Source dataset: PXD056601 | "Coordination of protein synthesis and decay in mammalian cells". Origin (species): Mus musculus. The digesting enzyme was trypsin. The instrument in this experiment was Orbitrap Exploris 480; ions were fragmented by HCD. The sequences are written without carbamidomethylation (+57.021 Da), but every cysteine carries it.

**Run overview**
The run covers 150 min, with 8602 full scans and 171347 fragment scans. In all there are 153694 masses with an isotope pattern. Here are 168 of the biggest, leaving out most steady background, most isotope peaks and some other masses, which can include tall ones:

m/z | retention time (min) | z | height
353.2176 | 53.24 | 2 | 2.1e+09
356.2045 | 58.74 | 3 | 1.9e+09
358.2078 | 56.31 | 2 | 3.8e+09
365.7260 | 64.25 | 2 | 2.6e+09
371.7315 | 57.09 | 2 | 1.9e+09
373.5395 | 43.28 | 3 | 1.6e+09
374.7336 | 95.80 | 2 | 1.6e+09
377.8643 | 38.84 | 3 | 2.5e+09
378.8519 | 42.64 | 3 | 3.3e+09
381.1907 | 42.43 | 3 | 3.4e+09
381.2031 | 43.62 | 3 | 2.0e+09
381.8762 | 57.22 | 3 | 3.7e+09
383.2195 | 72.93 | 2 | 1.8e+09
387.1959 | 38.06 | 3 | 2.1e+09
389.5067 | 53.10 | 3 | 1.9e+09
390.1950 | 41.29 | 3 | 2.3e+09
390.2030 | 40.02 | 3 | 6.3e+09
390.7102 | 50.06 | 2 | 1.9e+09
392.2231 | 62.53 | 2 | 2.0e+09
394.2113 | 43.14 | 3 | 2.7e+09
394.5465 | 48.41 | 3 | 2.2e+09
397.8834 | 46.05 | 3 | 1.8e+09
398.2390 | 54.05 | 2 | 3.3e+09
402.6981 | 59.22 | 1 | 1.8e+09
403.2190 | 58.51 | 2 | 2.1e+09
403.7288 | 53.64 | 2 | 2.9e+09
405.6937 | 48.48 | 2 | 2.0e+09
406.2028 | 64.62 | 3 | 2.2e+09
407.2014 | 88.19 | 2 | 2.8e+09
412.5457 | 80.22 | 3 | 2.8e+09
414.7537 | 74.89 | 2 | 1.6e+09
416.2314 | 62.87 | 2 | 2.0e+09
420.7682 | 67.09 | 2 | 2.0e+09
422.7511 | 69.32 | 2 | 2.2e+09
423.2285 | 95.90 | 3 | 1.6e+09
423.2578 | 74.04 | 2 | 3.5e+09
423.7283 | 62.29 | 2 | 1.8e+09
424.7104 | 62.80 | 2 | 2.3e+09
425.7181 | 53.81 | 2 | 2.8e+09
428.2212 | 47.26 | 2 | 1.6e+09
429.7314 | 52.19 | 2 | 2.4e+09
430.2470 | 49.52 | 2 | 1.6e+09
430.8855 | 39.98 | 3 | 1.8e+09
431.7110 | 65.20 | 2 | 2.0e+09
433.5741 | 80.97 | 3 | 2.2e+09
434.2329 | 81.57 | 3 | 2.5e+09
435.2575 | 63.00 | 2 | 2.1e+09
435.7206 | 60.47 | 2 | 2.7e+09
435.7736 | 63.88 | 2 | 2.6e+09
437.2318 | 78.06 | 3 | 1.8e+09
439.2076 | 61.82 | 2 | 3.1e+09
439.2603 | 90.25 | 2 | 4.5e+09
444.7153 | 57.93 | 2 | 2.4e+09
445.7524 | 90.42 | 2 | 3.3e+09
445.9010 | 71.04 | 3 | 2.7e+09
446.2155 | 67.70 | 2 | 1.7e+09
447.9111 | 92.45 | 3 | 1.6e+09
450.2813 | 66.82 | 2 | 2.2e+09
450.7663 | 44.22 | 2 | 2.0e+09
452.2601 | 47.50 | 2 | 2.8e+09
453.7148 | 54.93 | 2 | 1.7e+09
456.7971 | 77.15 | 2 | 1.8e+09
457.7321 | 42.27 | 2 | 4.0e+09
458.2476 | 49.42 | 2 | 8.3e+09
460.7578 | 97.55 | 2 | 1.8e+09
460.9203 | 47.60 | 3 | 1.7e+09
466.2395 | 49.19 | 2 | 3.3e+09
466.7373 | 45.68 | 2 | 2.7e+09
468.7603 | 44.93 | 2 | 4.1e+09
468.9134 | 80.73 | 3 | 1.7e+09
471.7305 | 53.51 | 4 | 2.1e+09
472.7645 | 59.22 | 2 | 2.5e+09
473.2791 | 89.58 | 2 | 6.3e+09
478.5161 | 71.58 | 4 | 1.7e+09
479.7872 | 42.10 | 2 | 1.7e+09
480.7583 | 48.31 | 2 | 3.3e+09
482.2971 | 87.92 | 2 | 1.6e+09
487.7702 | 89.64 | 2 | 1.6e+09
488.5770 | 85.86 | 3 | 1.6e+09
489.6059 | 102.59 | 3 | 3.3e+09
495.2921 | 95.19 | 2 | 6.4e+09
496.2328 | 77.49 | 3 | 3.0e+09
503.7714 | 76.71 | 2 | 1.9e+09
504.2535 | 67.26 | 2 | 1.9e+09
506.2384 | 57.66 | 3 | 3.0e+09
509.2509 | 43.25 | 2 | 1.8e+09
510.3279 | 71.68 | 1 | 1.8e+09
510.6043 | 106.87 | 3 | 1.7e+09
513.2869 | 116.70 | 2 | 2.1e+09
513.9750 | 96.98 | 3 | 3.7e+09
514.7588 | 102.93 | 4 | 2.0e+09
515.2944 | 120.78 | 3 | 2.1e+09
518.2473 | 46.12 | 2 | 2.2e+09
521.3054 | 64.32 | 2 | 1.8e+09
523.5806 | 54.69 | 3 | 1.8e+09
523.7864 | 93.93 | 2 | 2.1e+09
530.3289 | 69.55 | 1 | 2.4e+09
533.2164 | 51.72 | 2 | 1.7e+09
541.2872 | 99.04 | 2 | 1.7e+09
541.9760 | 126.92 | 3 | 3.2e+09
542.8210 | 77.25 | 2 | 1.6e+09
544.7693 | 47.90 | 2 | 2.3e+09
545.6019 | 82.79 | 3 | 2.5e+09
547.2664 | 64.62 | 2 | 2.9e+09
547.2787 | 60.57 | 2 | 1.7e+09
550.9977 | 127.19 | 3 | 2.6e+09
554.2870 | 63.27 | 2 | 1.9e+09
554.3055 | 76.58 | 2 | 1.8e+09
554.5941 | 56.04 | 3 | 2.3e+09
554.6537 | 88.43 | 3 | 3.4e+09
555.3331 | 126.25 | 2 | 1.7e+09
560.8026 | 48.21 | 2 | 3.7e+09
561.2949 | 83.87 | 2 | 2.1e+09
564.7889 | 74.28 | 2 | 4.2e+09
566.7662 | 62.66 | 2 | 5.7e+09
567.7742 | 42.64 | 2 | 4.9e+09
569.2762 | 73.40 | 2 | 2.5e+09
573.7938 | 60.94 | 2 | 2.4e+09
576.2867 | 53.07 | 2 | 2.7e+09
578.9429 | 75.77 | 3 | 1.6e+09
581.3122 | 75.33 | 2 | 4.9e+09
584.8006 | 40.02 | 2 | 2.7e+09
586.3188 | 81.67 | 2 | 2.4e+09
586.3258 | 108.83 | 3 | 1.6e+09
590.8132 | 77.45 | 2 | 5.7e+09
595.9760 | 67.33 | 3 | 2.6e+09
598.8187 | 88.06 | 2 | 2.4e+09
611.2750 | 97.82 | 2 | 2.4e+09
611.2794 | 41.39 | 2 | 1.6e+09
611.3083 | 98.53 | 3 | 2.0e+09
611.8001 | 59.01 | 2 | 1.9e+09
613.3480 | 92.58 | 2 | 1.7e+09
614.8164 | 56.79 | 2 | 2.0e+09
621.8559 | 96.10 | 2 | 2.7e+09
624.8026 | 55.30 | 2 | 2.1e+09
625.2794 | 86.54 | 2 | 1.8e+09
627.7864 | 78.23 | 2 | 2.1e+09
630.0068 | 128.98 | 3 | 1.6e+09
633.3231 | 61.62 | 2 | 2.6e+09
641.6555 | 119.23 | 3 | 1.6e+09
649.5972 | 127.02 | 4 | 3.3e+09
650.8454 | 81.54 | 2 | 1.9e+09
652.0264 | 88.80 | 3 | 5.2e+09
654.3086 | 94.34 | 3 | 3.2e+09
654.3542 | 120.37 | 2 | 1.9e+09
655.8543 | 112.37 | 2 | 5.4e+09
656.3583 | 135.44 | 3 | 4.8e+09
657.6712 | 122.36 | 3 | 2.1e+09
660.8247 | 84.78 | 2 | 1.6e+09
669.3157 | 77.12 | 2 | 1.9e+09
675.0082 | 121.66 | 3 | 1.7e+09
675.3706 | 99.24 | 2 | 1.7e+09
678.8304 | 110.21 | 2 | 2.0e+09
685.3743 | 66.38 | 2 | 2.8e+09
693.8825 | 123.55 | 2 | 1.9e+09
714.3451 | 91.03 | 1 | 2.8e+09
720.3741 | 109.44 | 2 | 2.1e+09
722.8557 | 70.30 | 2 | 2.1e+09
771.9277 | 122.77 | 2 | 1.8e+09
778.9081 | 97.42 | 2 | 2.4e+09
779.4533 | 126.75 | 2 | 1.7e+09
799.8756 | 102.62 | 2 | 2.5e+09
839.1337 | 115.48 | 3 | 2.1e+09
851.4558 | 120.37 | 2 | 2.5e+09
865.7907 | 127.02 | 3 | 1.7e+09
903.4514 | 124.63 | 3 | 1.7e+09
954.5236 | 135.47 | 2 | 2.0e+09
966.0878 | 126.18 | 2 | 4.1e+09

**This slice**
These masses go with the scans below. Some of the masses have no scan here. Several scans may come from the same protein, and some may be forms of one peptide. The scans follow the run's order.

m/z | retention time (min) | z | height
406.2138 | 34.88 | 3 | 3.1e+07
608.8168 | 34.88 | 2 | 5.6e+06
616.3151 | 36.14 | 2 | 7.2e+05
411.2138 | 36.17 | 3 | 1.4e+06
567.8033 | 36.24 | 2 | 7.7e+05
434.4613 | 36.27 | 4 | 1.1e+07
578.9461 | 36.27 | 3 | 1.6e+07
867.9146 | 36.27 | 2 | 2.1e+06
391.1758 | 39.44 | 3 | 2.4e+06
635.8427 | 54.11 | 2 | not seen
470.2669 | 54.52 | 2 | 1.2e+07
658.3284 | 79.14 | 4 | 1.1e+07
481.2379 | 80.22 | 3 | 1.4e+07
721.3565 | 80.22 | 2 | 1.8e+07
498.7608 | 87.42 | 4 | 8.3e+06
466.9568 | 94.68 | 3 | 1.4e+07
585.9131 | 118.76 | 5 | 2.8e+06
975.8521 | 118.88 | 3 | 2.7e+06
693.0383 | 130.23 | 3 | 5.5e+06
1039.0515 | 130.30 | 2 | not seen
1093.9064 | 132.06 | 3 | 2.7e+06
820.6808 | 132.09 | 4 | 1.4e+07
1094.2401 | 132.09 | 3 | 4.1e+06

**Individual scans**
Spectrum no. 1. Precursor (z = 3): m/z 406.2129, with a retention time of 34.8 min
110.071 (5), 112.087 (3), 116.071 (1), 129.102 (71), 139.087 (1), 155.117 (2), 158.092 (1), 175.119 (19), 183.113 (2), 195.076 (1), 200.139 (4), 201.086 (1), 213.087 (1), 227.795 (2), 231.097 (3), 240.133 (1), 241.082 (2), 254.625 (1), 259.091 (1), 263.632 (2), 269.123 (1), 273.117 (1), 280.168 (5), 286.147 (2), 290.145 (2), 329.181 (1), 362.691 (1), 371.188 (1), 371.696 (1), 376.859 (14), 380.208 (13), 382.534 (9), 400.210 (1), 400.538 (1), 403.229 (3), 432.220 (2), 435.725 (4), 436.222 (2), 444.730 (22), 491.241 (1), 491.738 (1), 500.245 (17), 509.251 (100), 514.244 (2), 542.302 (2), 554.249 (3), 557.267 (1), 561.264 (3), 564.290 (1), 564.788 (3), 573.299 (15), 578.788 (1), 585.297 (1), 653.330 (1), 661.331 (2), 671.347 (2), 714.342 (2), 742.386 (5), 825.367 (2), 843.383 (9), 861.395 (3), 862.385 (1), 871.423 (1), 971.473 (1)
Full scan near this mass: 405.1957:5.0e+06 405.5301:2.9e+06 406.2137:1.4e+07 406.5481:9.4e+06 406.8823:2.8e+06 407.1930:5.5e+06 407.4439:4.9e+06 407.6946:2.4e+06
Annotation: y(1)+ +R at 175.119; y(2)+ +D at 290.145; y(3)+ +L at 403.229; y(4)++ +R at 280.168; y(6)++ +AE at 380.208; y(7)++ +E at 444.730; y(8)++ +E at 509.251; y(9)++ +K at 573.299; y(9)+++ at 382.534; b(2)+ +AK at 200.139; b(3)+ +E at 329.181; y(1)-NH3+ at 158.092; y(2)-NH3+ at 273.117; y(4)-NH3+ at 542.302; y(5)-NH3+ at 671.347; y(6)-NH3+ at 742.386; y(6)-NH3++ at 371.696; y(7)-NH3+ at 871.423; y(7)-H2O++ at 435.725; y(8)-H2O++ at 500.245; y(9)-H2O++ at 564.290; y(9)-NH3++ at 564.788; b(2)-NH3+ at 183.113; precursor-H2O+++ at 400.210; precursor-NH3+++ at 400.538; int. EA at 201.086; int. EE-CO at 231.097; int. EE-H2O at 241.082; int. EE at 259.091; imm R-NH3 at 112.087
Suggested sequence: AKEEAERLDR
Confidence: 0.99

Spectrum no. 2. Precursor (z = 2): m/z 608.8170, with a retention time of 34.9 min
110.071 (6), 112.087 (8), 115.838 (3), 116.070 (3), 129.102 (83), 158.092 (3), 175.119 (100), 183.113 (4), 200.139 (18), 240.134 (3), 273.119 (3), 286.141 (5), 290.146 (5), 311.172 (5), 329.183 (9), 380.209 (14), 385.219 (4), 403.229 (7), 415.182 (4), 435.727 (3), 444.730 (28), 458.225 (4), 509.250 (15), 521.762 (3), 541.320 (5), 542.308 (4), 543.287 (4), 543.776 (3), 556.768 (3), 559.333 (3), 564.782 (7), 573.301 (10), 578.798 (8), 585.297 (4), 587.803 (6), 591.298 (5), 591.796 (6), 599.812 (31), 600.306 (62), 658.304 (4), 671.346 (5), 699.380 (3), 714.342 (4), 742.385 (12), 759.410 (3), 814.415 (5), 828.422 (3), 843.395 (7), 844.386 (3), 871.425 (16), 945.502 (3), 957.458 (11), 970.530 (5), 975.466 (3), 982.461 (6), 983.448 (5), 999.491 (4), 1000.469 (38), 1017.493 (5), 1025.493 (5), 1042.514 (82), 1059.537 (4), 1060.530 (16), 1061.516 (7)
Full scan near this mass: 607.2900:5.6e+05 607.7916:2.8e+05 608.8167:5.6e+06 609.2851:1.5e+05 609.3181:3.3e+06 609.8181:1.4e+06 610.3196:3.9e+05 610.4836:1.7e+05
The same neutral mass as scan 1, at another charge and at about the same time. The peaks in common include scan 1's b(3)+, y(1)+, y(2)+, y(3)+, y(6)++, y(7)++, y(8)++ and y(9)++.
Annotation: y(1)+ +R at 175.119; y(2)+ +D at 290.146; y(3)+ +L at 403.229; y(4)+ +R at 559.333; y(6)+ +AE at 759.410; y(6)++ at 380.209; y(7)++ +E at 444.730; y(8)+ +E at 1017.493; y(8)++ at 509.250; y(9)++ +K at 573.301; b(2)+ +AK at 200.139; b(3)+ +E at 329.183; b(4)+ +E at 458.225; b(6)+ +AE at 658.304; b(9)+ +RLD at 1042.514; b(9)++ at 521.762; y(1)-NH3+ at 158.092; y(2)-NH3+ at 273.119; y(3)-H2O+ at 385.219; y(4)-H2O+ at 541.320; y(4)-NH3+ at 542.308; y(5)-NH3+ at 671.346; y(6)-NH3+ at 742.385; y(7)-NH3+ at 871.425; y(7)-H2O++ at 435.727; y(8)-H2O+ at 999.491; y(8)-NH3+ at 1000.469; y(9)-NH3++ at 564.782; b(2)-NH3+ at 183.113; b(3)-H2O+ at 311.172; b(9)-NH3+ at 1025.493; precursor-H2O++ at 599.812; precursor-NH3++ at 600.306; imm R-NH3 at 112.087
Suggested sequence: AKEEAERLDR
Confidence: 0.99

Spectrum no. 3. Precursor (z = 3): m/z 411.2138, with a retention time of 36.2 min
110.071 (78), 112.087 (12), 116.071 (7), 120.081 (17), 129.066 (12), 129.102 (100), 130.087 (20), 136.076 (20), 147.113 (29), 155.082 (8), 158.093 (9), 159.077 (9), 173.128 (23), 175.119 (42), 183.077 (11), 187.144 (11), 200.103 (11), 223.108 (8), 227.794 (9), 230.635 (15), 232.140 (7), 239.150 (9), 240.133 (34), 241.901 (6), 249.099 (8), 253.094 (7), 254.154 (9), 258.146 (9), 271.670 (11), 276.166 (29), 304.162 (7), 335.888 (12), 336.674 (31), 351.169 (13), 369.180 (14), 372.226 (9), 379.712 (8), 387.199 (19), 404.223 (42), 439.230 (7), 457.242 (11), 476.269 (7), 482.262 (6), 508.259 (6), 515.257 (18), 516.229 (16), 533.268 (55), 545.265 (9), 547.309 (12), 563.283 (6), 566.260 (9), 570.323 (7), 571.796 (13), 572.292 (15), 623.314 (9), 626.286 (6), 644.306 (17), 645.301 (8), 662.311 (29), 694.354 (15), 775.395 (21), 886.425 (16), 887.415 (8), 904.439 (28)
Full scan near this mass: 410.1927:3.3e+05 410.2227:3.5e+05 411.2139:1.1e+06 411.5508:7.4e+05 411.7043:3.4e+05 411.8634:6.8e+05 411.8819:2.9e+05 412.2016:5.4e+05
Annotation: y(1)+ +R at 175.119; y(2)+ +T at 276.166; y(3)+ +Q at 404.223; y(4)+ +E at 533.268; y(5)+ +E at 662.311; y(6)+ +L at 775.395; y(7)+ +E at 904.439; b(2)+ +AQ at 200.103; b(4)+ +KE at 457.242; b(5)+ +L at 570.323; y(1)-NH3+ at 158.093; y(3)-NH3+ at 387.199; y(4)-H2O+ at 515.257; y(5)-H2O+ at 644.306; y(7)-H2O+ at 886.425; y(7)-NH3+ at 887.415; y(8)-NH3++ at 508.259; y(9)-H2O++ at 571.796; y(9)-NH3++ at 572.292; b(2)-NH3+ at 183.077; b(4)-H2O+ at 439.230; imm R-NH3 at 112.087
Suggested sequence: AQKELEEQTR
Confidence: 0.99

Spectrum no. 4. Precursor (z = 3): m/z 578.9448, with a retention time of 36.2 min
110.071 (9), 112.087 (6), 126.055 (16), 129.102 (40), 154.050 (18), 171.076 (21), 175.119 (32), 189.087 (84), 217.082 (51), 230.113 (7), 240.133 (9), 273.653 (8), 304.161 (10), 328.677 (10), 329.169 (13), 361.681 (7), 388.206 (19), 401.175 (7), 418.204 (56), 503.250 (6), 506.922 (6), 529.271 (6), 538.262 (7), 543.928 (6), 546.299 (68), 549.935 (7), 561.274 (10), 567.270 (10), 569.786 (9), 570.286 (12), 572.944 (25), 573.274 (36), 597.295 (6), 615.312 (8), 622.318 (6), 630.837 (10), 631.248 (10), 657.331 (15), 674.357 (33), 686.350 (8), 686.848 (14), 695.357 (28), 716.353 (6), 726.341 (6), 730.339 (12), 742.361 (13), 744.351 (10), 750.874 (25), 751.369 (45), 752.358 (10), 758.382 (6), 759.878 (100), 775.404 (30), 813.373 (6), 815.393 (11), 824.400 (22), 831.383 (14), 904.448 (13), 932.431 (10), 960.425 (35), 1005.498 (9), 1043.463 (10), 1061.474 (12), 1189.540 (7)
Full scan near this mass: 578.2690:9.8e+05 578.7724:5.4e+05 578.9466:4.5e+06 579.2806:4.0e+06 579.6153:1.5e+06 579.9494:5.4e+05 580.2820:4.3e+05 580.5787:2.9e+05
Annotation: y(1)+ +R at 175.119; y(2)+ +E at 304.161; y(3)+ +N at 418.204; y(4)+ +K at 546.299; y(4)++ at 273.653; y(5)+ +Q at 674.357; y(6)+ +T at 775.404; y(6)++ at 388.206; y(7)+ +E at 904.448; y(8)+ +T at 1005.498; y(8)++ at 503.250; y(10)++ +RV at 630.837; y(11)++ +E at 695.357; y(12)++ +E at 759.878; y(12)+++ at 506.922; y(13)++ +E at 824.400; y(13)+++ at 549.935; b(2)+ +SE at 217.082; b(6)+ at 730.339; b(7)+ +T at 831.383; b(8)+ +E at 960.425; b(9)+ +T at 1061.474; b(10)+ +Q at 1189.540; y(3)-NH3+ at 401.175; y(4)-NH3+ at 529.271; y(5)-NH3+ at 657.331; y(5)-H2O++ at 328.677; y(5)-NH3++ at 329.169; y(6)-NH3+ at 758.382; y(10)-NH3++ at 622.318; y(11)-H2O++ at 686.350; y(11)-NH3++ at 686.848; y(12)-H2O++ at 750.874; y(12)-NH3++ at 751.369; y(13)-H2O++ at 815.393; b(7)-H2O+ at 813.373; b(9)-H2O+ at 1043.463; a(2)+ at 189.087; a(8)+ at 932.431; precursor-H2O+++ at 572.944; precursor-NH3+++ at 573.274; int. TQ at 230.113; imm R-NH3 at 112.087
Suggested sequence: SEEERVTETQKNER
Confidence: 0.99

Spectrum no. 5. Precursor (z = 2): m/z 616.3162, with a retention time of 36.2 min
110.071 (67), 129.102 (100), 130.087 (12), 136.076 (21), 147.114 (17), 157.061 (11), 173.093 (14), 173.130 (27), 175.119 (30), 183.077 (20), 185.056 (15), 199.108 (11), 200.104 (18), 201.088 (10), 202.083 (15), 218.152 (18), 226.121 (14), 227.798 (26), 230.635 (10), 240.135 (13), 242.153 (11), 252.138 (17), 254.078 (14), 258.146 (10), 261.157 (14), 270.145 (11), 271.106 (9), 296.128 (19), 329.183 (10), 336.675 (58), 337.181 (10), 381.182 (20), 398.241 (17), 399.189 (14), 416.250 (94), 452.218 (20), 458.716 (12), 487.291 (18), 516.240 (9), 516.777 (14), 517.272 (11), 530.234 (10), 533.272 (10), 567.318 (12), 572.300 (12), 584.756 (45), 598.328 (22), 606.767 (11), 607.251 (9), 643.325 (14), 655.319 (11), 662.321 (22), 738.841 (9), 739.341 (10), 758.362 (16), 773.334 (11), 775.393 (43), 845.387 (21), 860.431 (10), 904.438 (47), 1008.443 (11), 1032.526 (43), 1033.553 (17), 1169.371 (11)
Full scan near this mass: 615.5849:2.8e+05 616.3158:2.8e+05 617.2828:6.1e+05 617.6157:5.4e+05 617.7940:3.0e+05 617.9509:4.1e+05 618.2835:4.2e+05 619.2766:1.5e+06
Same neutral mass as scan 3, at another charge and at about the same time. Shared peaks include scan 3's b(2)+, y(1)+, y(4)+, y(5)+, y(6)+ and y(7)+.
Annotation: y(1)+ +R at 175.119; y(4)+ +EQT at 533.272; y(5)+ +E at 662.321; y(6)+ +L at 775.393; y(7)+ +E at 904.438; y(8)+ +K at 1032.526; y(8)++ at 516.777; b(2)+ +AQ at 200.104; y(4)-NH3+ at 516.240; y(6)-NH3+ at 758.362; b(2)-NH3+ at 183.077
Suggested sequence: AQKELEEQTR
Confidence: 0.99

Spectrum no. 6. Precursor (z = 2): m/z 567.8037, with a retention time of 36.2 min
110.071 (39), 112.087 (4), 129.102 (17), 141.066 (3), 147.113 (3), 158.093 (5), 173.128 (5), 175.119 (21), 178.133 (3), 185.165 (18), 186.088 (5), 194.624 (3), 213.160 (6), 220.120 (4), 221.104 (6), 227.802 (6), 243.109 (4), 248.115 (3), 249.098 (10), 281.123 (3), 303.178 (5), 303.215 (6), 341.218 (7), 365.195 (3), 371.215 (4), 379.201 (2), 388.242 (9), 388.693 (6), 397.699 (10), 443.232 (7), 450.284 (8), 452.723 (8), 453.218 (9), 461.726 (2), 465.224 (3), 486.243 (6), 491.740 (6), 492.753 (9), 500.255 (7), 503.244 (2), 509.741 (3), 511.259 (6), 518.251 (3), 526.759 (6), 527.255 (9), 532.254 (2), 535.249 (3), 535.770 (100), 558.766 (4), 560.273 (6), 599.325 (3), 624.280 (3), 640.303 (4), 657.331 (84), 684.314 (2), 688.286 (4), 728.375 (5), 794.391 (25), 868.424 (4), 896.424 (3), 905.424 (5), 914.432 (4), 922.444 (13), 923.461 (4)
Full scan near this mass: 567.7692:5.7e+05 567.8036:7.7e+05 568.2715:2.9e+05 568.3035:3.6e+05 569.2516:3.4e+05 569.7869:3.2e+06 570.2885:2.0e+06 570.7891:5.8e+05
Annotation: y(1)+ +R at 175.119; y(3)+ +GA at 303.178; y(5)+ +QE at 560.273; y(6)+ +P at 657.331; y(7)+ +H at 794.391; y(7)++ at 397.699; y(8)+ +Q at 922.444; y(8)++ at 461.726; y(9)++ +V at 511.259; b(2)+ +LV at 213.160; b(3)+ +Q at 341.218; y(1)-NH3+ at 158.093; y(6)-NH3+ at 640.303; y(7)-H2O++ at 388.693; y(8)-NH3+ at 905.424; y(8)-H2O++ at 452.723; y(8)-NH3++ at 453.218; a(2)+ at 185.165; int. VQH at 365.195; imm H at 110.071; imm R-NH3 at 112.087
Suggested sequence: LVQHPQEGAR
Confidence: 0.99

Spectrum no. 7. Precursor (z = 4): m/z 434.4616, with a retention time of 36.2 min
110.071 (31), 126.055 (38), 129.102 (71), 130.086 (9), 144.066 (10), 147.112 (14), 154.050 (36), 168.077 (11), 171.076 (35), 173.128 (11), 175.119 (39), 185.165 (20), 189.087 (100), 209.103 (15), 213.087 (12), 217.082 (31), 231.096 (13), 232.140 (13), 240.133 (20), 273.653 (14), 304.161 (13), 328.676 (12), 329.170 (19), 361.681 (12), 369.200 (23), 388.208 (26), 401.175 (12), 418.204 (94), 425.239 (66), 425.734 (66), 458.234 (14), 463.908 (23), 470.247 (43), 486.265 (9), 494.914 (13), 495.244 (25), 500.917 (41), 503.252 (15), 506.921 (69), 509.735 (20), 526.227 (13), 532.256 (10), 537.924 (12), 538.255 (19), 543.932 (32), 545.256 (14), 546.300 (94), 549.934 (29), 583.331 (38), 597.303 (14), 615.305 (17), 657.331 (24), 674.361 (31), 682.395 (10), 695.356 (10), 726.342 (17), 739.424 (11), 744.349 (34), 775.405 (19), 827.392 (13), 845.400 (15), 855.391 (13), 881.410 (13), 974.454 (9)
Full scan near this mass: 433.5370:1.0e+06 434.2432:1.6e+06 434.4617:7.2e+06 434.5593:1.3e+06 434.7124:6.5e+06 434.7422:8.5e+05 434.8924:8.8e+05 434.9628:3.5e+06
Same neutral mass as scan 4, in a different charge state and at about the same time. Shared peaks include scan 4's y(4)++, y(5)+, y(6)+, y(6)++, y(8)++, y(11)++, y(12)+++ and y(13)+++.
Annotation: y(1)+ +R at 175.119; y(2)+ +E at 304.161; y(3)+ +N at 418.204; y(4)+ +K at 546.300; y(4)++ at 273.653; y(5)+ +Q at 674.361; y(6)+ +T at 775.405; y(6)++ at 388.208; y(8)++ +TE at 503.252; y(11)++ +ERV at 695.356; y(11)+++ at 463.908; y(12)+++ +E at 506.921; y(13)+++ +E at 549.934; b(2)+ +SE at 217.082; y(3)-NH3+ at 401.175; y(5)-NH3+ at 657.331; y(5)-H2O++ at 328.676; y(5)-NH3++ at 329.170; a(2)+ at 189.087; int. TE-H2O at 213.087; int. TE at 231.096; int. ERVT at 486.265
Suggested sequence: SEEERVTETQKNER
Confidence: 0.99
Likely co-fragmented peptide: QGVLTHGR [z=2] - y(2)+ at 232.140; y(3)+ at 369.200; y(4)+ at 470.247; y(5)+ at 583.331; y(6)+ at 682.395; y(7)+ at 739.424

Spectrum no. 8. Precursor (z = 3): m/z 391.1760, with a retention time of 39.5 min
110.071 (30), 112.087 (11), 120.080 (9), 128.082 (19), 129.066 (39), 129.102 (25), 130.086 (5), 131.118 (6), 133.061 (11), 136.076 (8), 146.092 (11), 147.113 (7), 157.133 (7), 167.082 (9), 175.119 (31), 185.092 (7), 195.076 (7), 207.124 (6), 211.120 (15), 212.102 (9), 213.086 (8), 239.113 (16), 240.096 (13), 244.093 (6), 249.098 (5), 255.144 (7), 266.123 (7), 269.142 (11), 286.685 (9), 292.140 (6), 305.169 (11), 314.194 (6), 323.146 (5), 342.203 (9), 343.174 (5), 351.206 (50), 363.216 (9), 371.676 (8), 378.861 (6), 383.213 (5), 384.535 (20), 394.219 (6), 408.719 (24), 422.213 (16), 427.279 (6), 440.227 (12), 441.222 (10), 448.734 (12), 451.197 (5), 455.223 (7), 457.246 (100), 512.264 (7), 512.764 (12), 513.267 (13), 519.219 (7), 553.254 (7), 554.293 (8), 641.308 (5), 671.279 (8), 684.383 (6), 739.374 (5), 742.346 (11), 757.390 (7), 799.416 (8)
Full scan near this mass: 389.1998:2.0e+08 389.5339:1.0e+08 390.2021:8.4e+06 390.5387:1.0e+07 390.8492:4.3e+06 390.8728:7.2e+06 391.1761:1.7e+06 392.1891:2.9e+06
Annotation: y(1)+ +R at 175.119; y(3)+ +HE at 441.222; y(5)+ +DD at 671.279; imm H at 110.071; imm R-NH3 at 112.087
Suggested sequence: LQMQDDHER
Confidence: 0.90

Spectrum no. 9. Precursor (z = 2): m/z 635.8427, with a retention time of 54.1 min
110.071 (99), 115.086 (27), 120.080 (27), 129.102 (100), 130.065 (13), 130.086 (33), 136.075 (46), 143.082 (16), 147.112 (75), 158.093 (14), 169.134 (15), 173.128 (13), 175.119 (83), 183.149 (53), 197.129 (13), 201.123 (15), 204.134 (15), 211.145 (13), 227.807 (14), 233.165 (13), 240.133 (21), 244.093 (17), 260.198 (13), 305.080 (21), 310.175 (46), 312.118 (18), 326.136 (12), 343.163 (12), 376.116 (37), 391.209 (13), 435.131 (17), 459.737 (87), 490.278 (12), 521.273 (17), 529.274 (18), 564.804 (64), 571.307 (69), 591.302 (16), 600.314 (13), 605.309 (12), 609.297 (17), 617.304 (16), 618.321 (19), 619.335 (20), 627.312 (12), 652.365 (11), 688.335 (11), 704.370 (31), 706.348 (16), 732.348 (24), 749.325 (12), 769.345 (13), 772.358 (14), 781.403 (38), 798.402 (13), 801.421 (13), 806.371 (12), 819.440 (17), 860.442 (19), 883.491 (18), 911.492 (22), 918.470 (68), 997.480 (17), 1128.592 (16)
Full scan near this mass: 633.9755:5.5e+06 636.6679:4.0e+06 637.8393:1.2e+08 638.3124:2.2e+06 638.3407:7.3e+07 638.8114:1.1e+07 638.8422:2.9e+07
Annotation: y(1)+ +K at 147.112; y(2)+ +Y at 310.175; y(5)+ +QTL at 652.365; y(6)+ +E at 781.403; y(6)++ at 391.209; y(7)+ +H at 918.470; y(7)++ at 459.737; y(9)+ +PI at 1128.592; y(9)++ at 564.804; y(10)++ +A at 600.314; b(2)+ +AA at 143.082; b(3)+ +P at 240.133; b(5)+ +IH at 490.278; y(1)-H2O+ at 129.102; y(1)-NH3+ at 130.086; a(2)+ at 115.086; int. PI-CO at 183.149; int. PI at 211.145; int. PIHEQT at 706.348; imm H at 110.071; imm Y at 136.075
Suggested sequence: AAPIHEQTLYK
Confidence: 0.99

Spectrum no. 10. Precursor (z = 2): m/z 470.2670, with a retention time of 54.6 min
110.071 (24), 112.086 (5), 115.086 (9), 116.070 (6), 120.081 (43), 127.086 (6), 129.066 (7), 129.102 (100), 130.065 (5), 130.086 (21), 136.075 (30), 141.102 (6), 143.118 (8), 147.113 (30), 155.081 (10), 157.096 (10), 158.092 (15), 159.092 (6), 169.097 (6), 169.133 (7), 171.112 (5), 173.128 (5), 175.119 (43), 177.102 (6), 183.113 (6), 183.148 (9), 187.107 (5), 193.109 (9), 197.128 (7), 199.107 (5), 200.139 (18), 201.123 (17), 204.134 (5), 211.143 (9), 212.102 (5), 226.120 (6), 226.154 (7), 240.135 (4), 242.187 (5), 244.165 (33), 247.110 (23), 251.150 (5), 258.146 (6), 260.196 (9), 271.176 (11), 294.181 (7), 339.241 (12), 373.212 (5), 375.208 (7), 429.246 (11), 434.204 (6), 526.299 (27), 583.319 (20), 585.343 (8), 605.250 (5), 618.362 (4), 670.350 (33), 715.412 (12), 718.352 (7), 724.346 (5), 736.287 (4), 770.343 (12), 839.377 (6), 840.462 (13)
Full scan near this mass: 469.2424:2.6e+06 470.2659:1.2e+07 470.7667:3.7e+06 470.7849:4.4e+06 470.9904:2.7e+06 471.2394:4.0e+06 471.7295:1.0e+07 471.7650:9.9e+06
Annotation: y(1)+ +K at 147.113; y(2)+ +G at 204.134; y(5)+ +PGA at 429.246; y(6)+ +P at 526.299; y(7)+ +G at 583.319; y(8)+ +S at 670.350; y(10)+ +GL at 840.462; b(2)+ +VG at 157.096; y(1)-NH3+ at 130.086; y(2)-NH3+ at 187.107; y(3)-NH3+ at 258.146; a(2)+ at 129.102; a(3)+ at 242.187; int. PGA at 226.120
Suggested sequence: VGLSGPPGAGK
Confidence: 0.99

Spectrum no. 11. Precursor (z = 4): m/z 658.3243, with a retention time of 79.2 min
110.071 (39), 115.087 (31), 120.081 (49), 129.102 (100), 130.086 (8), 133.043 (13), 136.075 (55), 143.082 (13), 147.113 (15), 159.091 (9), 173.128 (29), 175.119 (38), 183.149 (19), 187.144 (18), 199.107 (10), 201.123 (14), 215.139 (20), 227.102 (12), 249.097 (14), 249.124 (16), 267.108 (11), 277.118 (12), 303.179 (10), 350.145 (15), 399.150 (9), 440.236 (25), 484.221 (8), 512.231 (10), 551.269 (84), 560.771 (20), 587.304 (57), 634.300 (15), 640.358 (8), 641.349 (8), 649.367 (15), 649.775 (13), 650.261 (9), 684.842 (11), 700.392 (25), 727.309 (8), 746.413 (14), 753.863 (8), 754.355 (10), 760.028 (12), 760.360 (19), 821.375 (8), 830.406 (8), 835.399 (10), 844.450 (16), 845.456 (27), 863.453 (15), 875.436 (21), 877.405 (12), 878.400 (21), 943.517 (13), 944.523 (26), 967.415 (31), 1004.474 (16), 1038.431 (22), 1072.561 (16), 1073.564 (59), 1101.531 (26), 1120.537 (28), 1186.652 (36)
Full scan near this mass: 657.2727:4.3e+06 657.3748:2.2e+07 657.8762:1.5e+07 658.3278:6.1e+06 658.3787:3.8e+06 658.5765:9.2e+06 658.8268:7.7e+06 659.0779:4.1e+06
Annotation: y(1)+ +R at 175.119; y(2)+ +Q at 303.179; y(3)+ +H at 440.236; y(4)+ +F at 587.304; y(5)+ +I at 700.392; y(6)+ +Y at 863.453; y(8)+ +PC at 1120.537; y(8)++ at 560.771; y(11)++ +KEE at 753.863; y(12)++ +Y at 835.399; y(17)+++ at 760.028; b(2)+ +AA at 143.082; a(2)+ at 115.087; imm H at 110.071; imm F at 120.081; imm C(cam) at 133.043; imm Y at 136.075; y(17)+++ M+1 at 760.360
Suggested sequence: AAPIHEQTLYKEEPCYIFHQR
Confidence: 0.99

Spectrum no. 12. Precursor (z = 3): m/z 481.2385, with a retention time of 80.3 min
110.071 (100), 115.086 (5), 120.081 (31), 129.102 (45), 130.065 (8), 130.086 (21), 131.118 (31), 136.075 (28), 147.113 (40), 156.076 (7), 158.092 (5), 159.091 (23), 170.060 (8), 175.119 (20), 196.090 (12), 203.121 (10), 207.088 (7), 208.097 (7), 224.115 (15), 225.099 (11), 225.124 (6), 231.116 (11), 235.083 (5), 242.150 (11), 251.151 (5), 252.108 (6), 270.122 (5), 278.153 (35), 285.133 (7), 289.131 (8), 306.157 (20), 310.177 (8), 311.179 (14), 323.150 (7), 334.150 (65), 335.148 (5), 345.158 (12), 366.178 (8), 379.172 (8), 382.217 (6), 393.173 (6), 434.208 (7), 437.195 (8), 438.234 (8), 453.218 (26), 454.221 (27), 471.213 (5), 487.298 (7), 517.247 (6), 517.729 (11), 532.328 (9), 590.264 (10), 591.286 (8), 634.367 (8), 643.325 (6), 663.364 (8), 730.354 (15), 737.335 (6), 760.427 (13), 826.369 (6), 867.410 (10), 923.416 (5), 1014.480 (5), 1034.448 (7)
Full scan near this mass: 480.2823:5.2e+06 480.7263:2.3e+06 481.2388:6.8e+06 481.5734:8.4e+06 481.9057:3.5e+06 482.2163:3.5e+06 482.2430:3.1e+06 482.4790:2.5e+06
Annotation: y(1)+ +K at 147.113; y(2)+ +M at 278.153; y(3)+ +D at 393.173; y(5)+ +HL at 643.325; y(6)+ +S at 730.354; y(7)+ +H at 867.410; y(7)++ at 434.208; y(8)+ +F at 1014.480; b(2)+ +LQ at 242.150; y(1)-H2O+ at 129.102; y(1)-NH3+ at 130.086; b(2)-NH3+ at 225.124; int. HLD at 366.178; int. WFH at 471.213; imm H at 110.071; imm F at 120.081; imm W at 159.091
Suggested sequence: LQWFHSHLDMK
Confidence: 0.99

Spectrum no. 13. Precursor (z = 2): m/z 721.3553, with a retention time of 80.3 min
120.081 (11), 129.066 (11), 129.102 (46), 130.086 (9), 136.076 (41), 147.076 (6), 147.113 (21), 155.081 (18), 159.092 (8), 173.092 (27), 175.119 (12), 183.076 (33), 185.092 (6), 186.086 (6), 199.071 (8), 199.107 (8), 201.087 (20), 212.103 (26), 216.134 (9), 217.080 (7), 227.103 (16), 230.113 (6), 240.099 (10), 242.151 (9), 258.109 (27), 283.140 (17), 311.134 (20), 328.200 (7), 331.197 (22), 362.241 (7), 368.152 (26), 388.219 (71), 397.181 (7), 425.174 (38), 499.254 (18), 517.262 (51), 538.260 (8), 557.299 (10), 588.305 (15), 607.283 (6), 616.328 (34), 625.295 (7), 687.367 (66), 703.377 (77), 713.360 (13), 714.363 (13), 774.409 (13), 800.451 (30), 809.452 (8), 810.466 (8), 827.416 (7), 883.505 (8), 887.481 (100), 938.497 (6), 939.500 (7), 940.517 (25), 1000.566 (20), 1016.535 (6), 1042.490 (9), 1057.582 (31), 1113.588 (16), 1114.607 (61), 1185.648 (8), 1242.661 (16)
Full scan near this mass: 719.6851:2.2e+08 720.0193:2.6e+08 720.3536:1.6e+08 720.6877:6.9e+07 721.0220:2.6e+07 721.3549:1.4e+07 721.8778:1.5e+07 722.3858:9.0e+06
Annotation: y(1)+ +K at 147.113; b(2)+ +LQ at 242.151; y(1)-H2O+ at 129.102; y(1)-NH3+ at 130.086; imm F at 120.081; imm W at 159.092
Suggested sequence: LQWFHSHLDMK
Confidence: 0.45

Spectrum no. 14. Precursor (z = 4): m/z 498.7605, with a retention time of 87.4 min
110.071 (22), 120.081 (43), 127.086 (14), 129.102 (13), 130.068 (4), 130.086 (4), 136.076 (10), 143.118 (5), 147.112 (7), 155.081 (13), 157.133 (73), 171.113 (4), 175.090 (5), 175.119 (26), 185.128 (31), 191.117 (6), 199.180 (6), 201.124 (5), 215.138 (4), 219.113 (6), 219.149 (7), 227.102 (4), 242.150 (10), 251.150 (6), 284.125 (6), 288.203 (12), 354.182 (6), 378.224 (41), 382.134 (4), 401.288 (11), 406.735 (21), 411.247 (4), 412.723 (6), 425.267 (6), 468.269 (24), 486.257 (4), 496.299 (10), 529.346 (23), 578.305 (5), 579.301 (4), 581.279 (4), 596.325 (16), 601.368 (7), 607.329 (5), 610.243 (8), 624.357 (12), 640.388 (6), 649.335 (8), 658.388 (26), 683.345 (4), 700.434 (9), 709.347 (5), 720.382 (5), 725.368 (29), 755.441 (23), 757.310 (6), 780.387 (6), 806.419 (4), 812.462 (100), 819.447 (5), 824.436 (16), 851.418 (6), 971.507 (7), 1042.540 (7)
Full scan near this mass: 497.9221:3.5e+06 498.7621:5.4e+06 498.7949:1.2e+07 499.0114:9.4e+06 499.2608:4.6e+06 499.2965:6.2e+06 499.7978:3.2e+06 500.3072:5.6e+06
Annotation: y(1)+ +R at 175.119; y(3)+ +HV at 411.247; y(4)+ +G at 468.269; y(5)+ +Q at 596.325; y(6)+ +E at 725.368; y(7)+ +V at 824.436; y(7)++ at 412.723; y(8)+ +F at 971.507; y(8)++ at 486.257; y(9)+ +A at 1042.540; b(5)+ at 581.279; b(6)+ +Q at 709.347; b(7)+ +A at 780.387; b(8)+ +A at 851.418; y(5)-NH3+ at 579.301; y(6)-H2O++ at 354.182; y(7)-H2O+ at 806.419; a(2)+ at 175.090; imm H at 110.071; imm F at 120.081
Suggested sequence: MAQHLQAAVAFVEQGHVR
Confidence: 0.99
Likely co-fragmented peptide: ALGPEQLLR [z=2] - b(2)+ at 185.128; b(3)+ at 242.150; y(2)+ at 288.203; y(3)+ at 401.288; y(4)+ at 529.346; y(5)+ at 658.388; y(6)+ at 755.441; y(7)+ at 812.462

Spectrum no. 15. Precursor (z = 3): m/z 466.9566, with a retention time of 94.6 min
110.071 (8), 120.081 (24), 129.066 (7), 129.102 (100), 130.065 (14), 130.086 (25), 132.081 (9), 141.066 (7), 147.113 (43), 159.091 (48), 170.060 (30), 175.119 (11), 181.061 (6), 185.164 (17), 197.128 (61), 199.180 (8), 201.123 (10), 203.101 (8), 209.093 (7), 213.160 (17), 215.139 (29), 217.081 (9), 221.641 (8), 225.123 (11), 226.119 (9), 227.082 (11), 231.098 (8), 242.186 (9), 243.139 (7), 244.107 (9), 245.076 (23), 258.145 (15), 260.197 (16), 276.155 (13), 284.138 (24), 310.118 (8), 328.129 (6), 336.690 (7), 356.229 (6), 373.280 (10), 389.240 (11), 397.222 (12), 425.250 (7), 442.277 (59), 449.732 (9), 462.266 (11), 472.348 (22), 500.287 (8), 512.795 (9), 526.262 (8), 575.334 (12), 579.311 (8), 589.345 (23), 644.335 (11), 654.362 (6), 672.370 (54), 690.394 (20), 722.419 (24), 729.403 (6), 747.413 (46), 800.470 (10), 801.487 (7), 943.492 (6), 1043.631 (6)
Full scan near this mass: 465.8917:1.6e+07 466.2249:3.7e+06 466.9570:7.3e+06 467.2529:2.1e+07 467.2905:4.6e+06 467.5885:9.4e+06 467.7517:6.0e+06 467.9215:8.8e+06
Annotation: y(1)+ +K at 147.113; y(2)+ +I at 260.197; y(3)+ +L at 373.280; y(4)+ +V at 472.348; y(9)+ at 1043.631; b(3)+ +LNK at 356.229; y(1)-H2O+ at 129.102; y(1)-NH3+ at 130.086; y(2)-H2O+ at 242.186
Suggested sequence: LNKLEDTIVLIK
Confidence: 0.90

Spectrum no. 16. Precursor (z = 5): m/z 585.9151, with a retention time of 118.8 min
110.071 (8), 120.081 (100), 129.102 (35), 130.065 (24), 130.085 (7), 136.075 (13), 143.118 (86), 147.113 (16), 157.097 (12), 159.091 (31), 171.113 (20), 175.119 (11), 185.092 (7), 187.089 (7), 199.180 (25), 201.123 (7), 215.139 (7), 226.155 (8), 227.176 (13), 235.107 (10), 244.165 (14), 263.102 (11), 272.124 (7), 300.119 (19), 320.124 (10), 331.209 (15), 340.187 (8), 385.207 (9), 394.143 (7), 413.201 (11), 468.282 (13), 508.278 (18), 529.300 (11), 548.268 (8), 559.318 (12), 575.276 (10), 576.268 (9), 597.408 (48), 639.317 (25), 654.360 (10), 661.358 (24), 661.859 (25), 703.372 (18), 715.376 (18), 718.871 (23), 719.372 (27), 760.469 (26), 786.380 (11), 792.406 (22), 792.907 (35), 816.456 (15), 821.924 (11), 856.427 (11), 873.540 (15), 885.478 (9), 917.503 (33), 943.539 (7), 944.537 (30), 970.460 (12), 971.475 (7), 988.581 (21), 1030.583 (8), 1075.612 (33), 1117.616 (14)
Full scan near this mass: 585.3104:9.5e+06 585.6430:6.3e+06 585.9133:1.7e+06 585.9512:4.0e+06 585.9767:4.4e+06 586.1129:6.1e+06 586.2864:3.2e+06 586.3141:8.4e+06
Annotation: y(1)+ +K at 147.113; y(2)+ +P at 244.165; y(14)++ at 821.924; b(5)+ at 529.300; b(6)+ +W at 715.376; b(8)+ +LG at 885.478; y(1)-H2O+ at 129.102; y(1)-NH3+ at 130.085; b(13)-H2O++ at 661.859; imm H at 110.071; imm Y at 136.075; imm W at 159.091
Suggested sequence: KGTELWLGVDALGLNIYEHDDKLTPK
Confidence: 0.90
Likely co-fragmented peptide: KPELWSDNFMDFVK [z=3] - b(2)+ at 226.155; b(4)+ at 468.282; y(4)+ at 508.278; y(5)+ at 639.317; b(5)+ at 654.360; y(6)+ at 786.380; b(8)+ at 970.460

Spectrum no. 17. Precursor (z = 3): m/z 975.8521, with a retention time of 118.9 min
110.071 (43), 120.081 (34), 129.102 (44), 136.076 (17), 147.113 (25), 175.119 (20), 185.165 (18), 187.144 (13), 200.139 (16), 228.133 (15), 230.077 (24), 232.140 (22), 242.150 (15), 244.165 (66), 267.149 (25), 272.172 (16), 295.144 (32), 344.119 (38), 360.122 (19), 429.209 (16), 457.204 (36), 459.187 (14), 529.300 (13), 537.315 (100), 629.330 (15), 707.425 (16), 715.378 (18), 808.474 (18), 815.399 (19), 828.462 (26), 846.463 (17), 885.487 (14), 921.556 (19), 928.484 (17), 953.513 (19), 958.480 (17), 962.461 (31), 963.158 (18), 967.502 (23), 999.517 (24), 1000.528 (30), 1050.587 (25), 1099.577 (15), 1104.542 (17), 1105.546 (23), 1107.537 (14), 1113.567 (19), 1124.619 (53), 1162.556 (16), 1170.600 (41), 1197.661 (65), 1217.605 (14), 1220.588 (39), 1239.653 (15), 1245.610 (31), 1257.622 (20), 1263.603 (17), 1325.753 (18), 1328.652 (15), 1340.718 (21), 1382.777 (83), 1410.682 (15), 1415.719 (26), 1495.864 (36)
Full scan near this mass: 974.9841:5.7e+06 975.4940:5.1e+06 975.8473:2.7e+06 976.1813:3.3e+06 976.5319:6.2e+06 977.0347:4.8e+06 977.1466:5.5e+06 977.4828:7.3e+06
Same neutral mass as scan 16, at another charge and at about the same time. Shared peaks include that scan's b(5)+, b(6)+, b(8)+, y(1)+ and y(2)+.
Annotation: y(1)+ +K at 147.113; y(2)+ +P at 244.165; y(8)+ at 953.513; y(10)+ +YE at 1245.610; b(5)+ at 529.300; b(6)+ +W at 715.378; b(7)+ +L at 828.462; b(8)+ +G at 885.487; b(10)+ +VD at 1099.577; b(13)+ +ALG at 1340.718; y(1)-H2O+ at 129.102; b(20)-NH3++ at 1104.542; int. ALG at 242.150; imm H at 110.071; imm Y at 136.076
Suggested sequence: KGTELWLGVDALGLNIYEHDDKLTPK
Confidence: 0.90

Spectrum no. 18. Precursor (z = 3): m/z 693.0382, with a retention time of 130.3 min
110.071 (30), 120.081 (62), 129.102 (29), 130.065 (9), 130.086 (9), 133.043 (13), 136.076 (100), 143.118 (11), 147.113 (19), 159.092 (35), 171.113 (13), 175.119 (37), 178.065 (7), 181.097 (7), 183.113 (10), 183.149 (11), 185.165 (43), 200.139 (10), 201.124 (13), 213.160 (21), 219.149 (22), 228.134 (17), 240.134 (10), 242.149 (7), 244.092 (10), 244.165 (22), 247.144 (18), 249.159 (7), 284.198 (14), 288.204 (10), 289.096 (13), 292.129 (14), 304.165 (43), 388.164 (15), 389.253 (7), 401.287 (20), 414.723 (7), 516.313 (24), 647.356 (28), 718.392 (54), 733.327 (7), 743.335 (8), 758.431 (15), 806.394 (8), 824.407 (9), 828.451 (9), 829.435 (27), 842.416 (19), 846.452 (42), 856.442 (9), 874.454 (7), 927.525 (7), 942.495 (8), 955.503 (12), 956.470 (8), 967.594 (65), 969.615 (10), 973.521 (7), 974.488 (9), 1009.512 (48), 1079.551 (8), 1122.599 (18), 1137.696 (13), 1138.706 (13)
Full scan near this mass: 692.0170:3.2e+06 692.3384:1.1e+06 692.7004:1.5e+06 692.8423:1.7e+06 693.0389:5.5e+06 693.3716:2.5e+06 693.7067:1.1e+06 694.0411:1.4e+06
Annotation: y(1)+ +R at 175.119; y(2)+ +I at 288.204; y(3)+ +I at 401.287; y(4)+ +D at 516.313; y(5)+ +M at 647.356; y(6)+ +A at 718.392; y(7)+ +Q at 846.452; y(8)+ +Y at 1009.512; y(9)+ +L at 1122.599; b(2)+ +VI at 213.160; b(3)+ +A at 284.198; b(8)+ at 842.416; b(9)+ +I at 955.503; y(7)-H2O+ at 828.451; y(7)-H2O++ at 414.723; b(8)-H2O+ at 824.407; a(2)+ at 185.165; int. AV-CO at 143.118; int. AV at 171.113; int. DQ at 244.092; int. YQ at 292.129; imm Y at 136.076
Suggested sequence: VIAVDQSEILYQAMDIIR
Confidence: 0.99

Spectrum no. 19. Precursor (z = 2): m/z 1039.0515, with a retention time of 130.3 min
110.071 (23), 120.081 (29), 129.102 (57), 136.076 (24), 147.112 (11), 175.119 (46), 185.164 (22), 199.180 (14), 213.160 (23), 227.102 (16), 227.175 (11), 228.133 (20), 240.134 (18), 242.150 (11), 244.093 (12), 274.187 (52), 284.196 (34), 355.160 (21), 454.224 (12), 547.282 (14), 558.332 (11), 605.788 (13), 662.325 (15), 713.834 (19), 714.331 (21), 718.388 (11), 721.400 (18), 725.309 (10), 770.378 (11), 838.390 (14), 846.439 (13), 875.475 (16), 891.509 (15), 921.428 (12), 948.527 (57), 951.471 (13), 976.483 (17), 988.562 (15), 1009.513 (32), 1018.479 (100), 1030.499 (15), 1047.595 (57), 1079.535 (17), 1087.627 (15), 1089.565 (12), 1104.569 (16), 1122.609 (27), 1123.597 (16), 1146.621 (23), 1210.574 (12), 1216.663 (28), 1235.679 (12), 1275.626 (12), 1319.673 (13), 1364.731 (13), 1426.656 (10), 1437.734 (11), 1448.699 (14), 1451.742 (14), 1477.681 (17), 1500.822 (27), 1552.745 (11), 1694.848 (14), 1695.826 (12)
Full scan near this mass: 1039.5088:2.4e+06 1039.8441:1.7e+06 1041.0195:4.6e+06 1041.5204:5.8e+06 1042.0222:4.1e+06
Same neutral mass as scan 18, at another charge and at about the same time. The peaks in common include scan 18's b(2)+, b(3)+, y(1)+, y(6)+, y(7)+, y(8)+ and y(9)+.
Annotation: y(1)+ +R at 175.119; y(6)+ at 718.388; y(7)+ +Q at 846.439; y(8)+ +Y at 1009.513; y(9)+ +L at 1122.609; y(10)+ +I at 1235.679; y(11)+ +E at 1364.731; y(12)+ +S at 1451.742; y(14)+ +DQ at 1694.848; b(2)+ +VI at 213.160; b(3)+ +A at 284.196; y(9)-H2O+ at 1104.569; a(2)+ at 185.164; imm Y at 136.076
Suggested sequence: VIAVDQSEILYQAMDIIR
Confidence: 0.99

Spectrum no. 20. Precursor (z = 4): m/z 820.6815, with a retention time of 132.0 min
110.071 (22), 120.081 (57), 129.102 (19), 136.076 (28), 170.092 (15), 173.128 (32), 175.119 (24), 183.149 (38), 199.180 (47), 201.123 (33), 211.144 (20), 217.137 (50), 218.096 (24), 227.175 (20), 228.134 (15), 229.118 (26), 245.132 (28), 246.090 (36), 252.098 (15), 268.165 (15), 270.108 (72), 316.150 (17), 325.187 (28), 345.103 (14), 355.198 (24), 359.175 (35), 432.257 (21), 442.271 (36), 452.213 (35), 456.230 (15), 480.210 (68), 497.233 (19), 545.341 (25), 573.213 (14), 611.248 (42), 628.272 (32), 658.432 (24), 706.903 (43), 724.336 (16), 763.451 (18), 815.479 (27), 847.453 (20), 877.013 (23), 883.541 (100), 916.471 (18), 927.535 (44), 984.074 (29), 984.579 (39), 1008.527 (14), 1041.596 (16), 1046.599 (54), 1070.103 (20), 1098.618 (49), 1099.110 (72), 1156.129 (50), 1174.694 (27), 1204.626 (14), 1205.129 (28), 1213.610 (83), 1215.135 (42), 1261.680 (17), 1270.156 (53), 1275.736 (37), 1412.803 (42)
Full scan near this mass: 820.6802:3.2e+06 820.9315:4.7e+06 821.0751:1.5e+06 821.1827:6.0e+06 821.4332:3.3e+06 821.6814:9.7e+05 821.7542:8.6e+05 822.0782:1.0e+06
Annotation: y(1)+ +R at 175.119; y(4)+ +SGI at 432.257; y(5)+ +L at 545.341; y(6)+ +L at 658.432; y(8)+ +PQ at 883.541; y(8)++ at 442.271; y(9)+ +Y at 1046.599; y(10)+ +K at 1174.694; y(11)+ +T at 1275.736; y(12)+ +H at 1412.803; y(12)++ at 706.903; y(13)++ +I at 763.451; y(15)++ +NL at 877.013; y(16)++ +T at 927.535; y(17)++ +L at 984.074; y(18)++ +D at 1041.596; y(19)++ +G at 1070.103; y(20)++ +G at 1098.618; y(21)++ +D at 1156.129; y(23)++ +LD at 1270.156; b(3)+ +DGP at 270.108; b(5)+ +LN at 497.233; b(6)+ +M at 628.272; y(22)-H2O++ at 1204.626; y(22)-NH3++ at 1205.129; y(23)-NH3++ at 1261.680; b(3)-H2O+ at 252.098; b(5)-NH3+ at 480.210; b(6)-NH3+ at 611.248; b(7)-NH3+ at 724.336; int. LS-CO at 173.128; int. PL-CO at 183.149; int. IL-CO at 199.180; int. LS at 201.123; int. PL at 211.144; int. MI-CO at 217.137; int. NM-CO at 218.096; int. IL at 227.175; int. LN at 228.134; int. LD at 229.118; int. MI at 245.132; int. NM at 246.090; int. GPL at 268.165; int. PLN at 325.187; int. DDGG at 345.103; int. LNM at 359.175; int. PLNM at 456.230; imm H at 110.071; imm Y at 136.076; y(17)++ M+1 at 984.579; y(20)++ M+1 at 1099.110
Suggested sequence: DGPLNMILDDGGDLTNLIHTKYPQLLSGIR
Confidence: 0.99

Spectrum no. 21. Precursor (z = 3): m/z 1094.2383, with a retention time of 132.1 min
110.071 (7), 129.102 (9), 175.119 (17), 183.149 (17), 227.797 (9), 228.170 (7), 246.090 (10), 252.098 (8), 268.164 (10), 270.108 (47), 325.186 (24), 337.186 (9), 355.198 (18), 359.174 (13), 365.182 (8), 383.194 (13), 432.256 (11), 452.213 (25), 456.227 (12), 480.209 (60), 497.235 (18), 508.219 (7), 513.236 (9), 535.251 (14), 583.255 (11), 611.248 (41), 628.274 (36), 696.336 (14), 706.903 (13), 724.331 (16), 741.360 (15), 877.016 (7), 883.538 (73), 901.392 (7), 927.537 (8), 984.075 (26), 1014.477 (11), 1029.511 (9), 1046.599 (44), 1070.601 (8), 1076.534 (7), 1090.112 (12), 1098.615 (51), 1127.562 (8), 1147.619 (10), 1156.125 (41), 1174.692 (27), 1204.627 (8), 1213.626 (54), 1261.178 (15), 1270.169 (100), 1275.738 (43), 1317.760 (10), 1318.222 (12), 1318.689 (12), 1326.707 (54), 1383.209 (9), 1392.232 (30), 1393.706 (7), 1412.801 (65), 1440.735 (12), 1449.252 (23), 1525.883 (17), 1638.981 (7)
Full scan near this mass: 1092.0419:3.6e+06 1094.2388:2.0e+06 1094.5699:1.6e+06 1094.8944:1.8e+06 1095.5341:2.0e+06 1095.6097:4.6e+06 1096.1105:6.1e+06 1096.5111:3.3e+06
Annotation: y(1)+ +R at 175.119; y(4)+ +SGI at 432.256; y(8)+ at 883.538; y(9)+ +Y at 1046.599; y(10)+ +K at 1174.692; y(11)+ +T at 1275.738; y(12)+ +H at 1412.801; y(12)++ at 706.903; y(13)+ +I at 1525.883; y(14)+ +L at 1638.981; y(15)++ +N at 877.016; y(16)++ +T at 927.537; y(17)++ +L at 984.075; y(20)++ +GGD at 1098.615; y(21)++ +D at 1156.125; y(22)++ +D at 1213.626; y(23)++ +L at 1270.169; y(24)++ +I at 1326.707; y(25)++ +M at 1392.232; y(26)++ +N at 1449.252; b(3)+ +DGP at 270.108; b(4)+ +L at 383.194; b(5)+ +N at 497.235; b(6)+ +M at 628.274; b(7)+ +I at 741.360; y(21)-NH3++ at 1147.619; y(22)-H2O++ at 1204.627; y(23)-H2O++ at 1261.178; y(24)-NH3++ at 1318.222; y(26)-NH3++ at 1440.735; b(3)-H2O+ at 252.098; b(4)-H2O+ at 365.182; b(5)-NH3+ at 480.209; b(6)-NH3+ at 611.248; b(7)-NH3+ at 724.331; a(4)+ at 355.198; int. NM at 246.090; int. GPL at 268.164; int. PLN at 325.186; int. LNM at 359.174; int. PLNM at 456.227; imm H at 110.071
Suggested sequence: DGPLNMILDDGGDLTNLIHTKYPQLLSGIR picked at isotope +1
Confidence: 0.99

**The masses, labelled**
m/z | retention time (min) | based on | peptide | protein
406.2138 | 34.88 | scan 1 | AKEEAERLDR | Rdx
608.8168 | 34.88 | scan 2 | AKEEAERLDR | Rdx
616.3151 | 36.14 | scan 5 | AQKELEEQTR | Rdx
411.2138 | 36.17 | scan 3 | AQKELEEQTR | Rdx
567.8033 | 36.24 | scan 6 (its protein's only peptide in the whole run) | LVQHPQEGAR | Ssh1 (rests on one peptide)
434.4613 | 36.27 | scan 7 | SEEERVTETQKNER | Rdx
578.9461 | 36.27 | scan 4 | SEEERVTETQKNER | Rdx
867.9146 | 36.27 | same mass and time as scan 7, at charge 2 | SEEERVTETQKNER | Rdx
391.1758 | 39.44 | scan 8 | LQMQDDHER | Rassf2
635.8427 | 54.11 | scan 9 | AAPIHEQTLYK | Mrpl37
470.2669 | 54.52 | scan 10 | VGLSGPPGAGK | Mmaa
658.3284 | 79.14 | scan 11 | AAPIHEQTLYKEEPCYIFHQR | Mrpl37
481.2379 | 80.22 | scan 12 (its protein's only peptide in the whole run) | LQWFHSHLDMK | Tma16 (rests on one peptide)
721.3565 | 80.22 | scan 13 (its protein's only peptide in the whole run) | LQWFHSHLDMK (only a guess) | Tma16, if the peptide is right (rests on one peptide)
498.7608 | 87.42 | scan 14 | MAQHLQAAVAFVEQGHVR | Imp3
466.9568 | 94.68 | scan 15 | LNKLEDTIVLIK | Prmt3
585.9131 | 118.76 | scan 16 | KGTELWLGVDALGLNIYEHDDKLTPK | Rdx
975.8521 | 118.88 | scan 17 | KGTELWLGVDALGLNIYEHDDKLTPK | Rdx
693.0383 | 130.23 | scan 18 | VIAVDQSEILYQAMDIIR | Prmt3
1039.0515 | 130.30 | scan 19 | VIAVDQSEILYQAMDIIR | Prmt3
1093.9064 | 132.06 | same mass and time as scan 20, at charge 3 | DGPLNMILDDGGDLTNLIHTKYPQLLSGIR | Ahcy
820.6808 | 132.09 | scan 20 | DGPLNMILDDGGDLTNLIHTKYPQLLSGIR | Ahcy
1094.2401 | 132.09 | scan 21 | DGPLNMILDDGGDLTNLIHTKYPQLLSGIR picked at isotope +1 | Ahcy

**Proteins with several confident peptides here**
- Scans 1, 2, 3, 4, 5, 7, 16 and 17: 4 peptides of Radixin (Rdx, P26043). These scans cover residues 212-237, 361-370, 382-391 and 510-523 of its 583 residues.
- Scans 9 and 11: 2 peptides of Large ribosomal subunit protein mL37 (Mrpl37, Q921S7). These scans cover residues 90-110 of its 423 residues.
- Scans 15, 18 and 19: 2 peptides of Protein arginine N-methyltransferase 3 (Prmt3, Q922H1). These scans cover residues 278-307 of its 528 residues.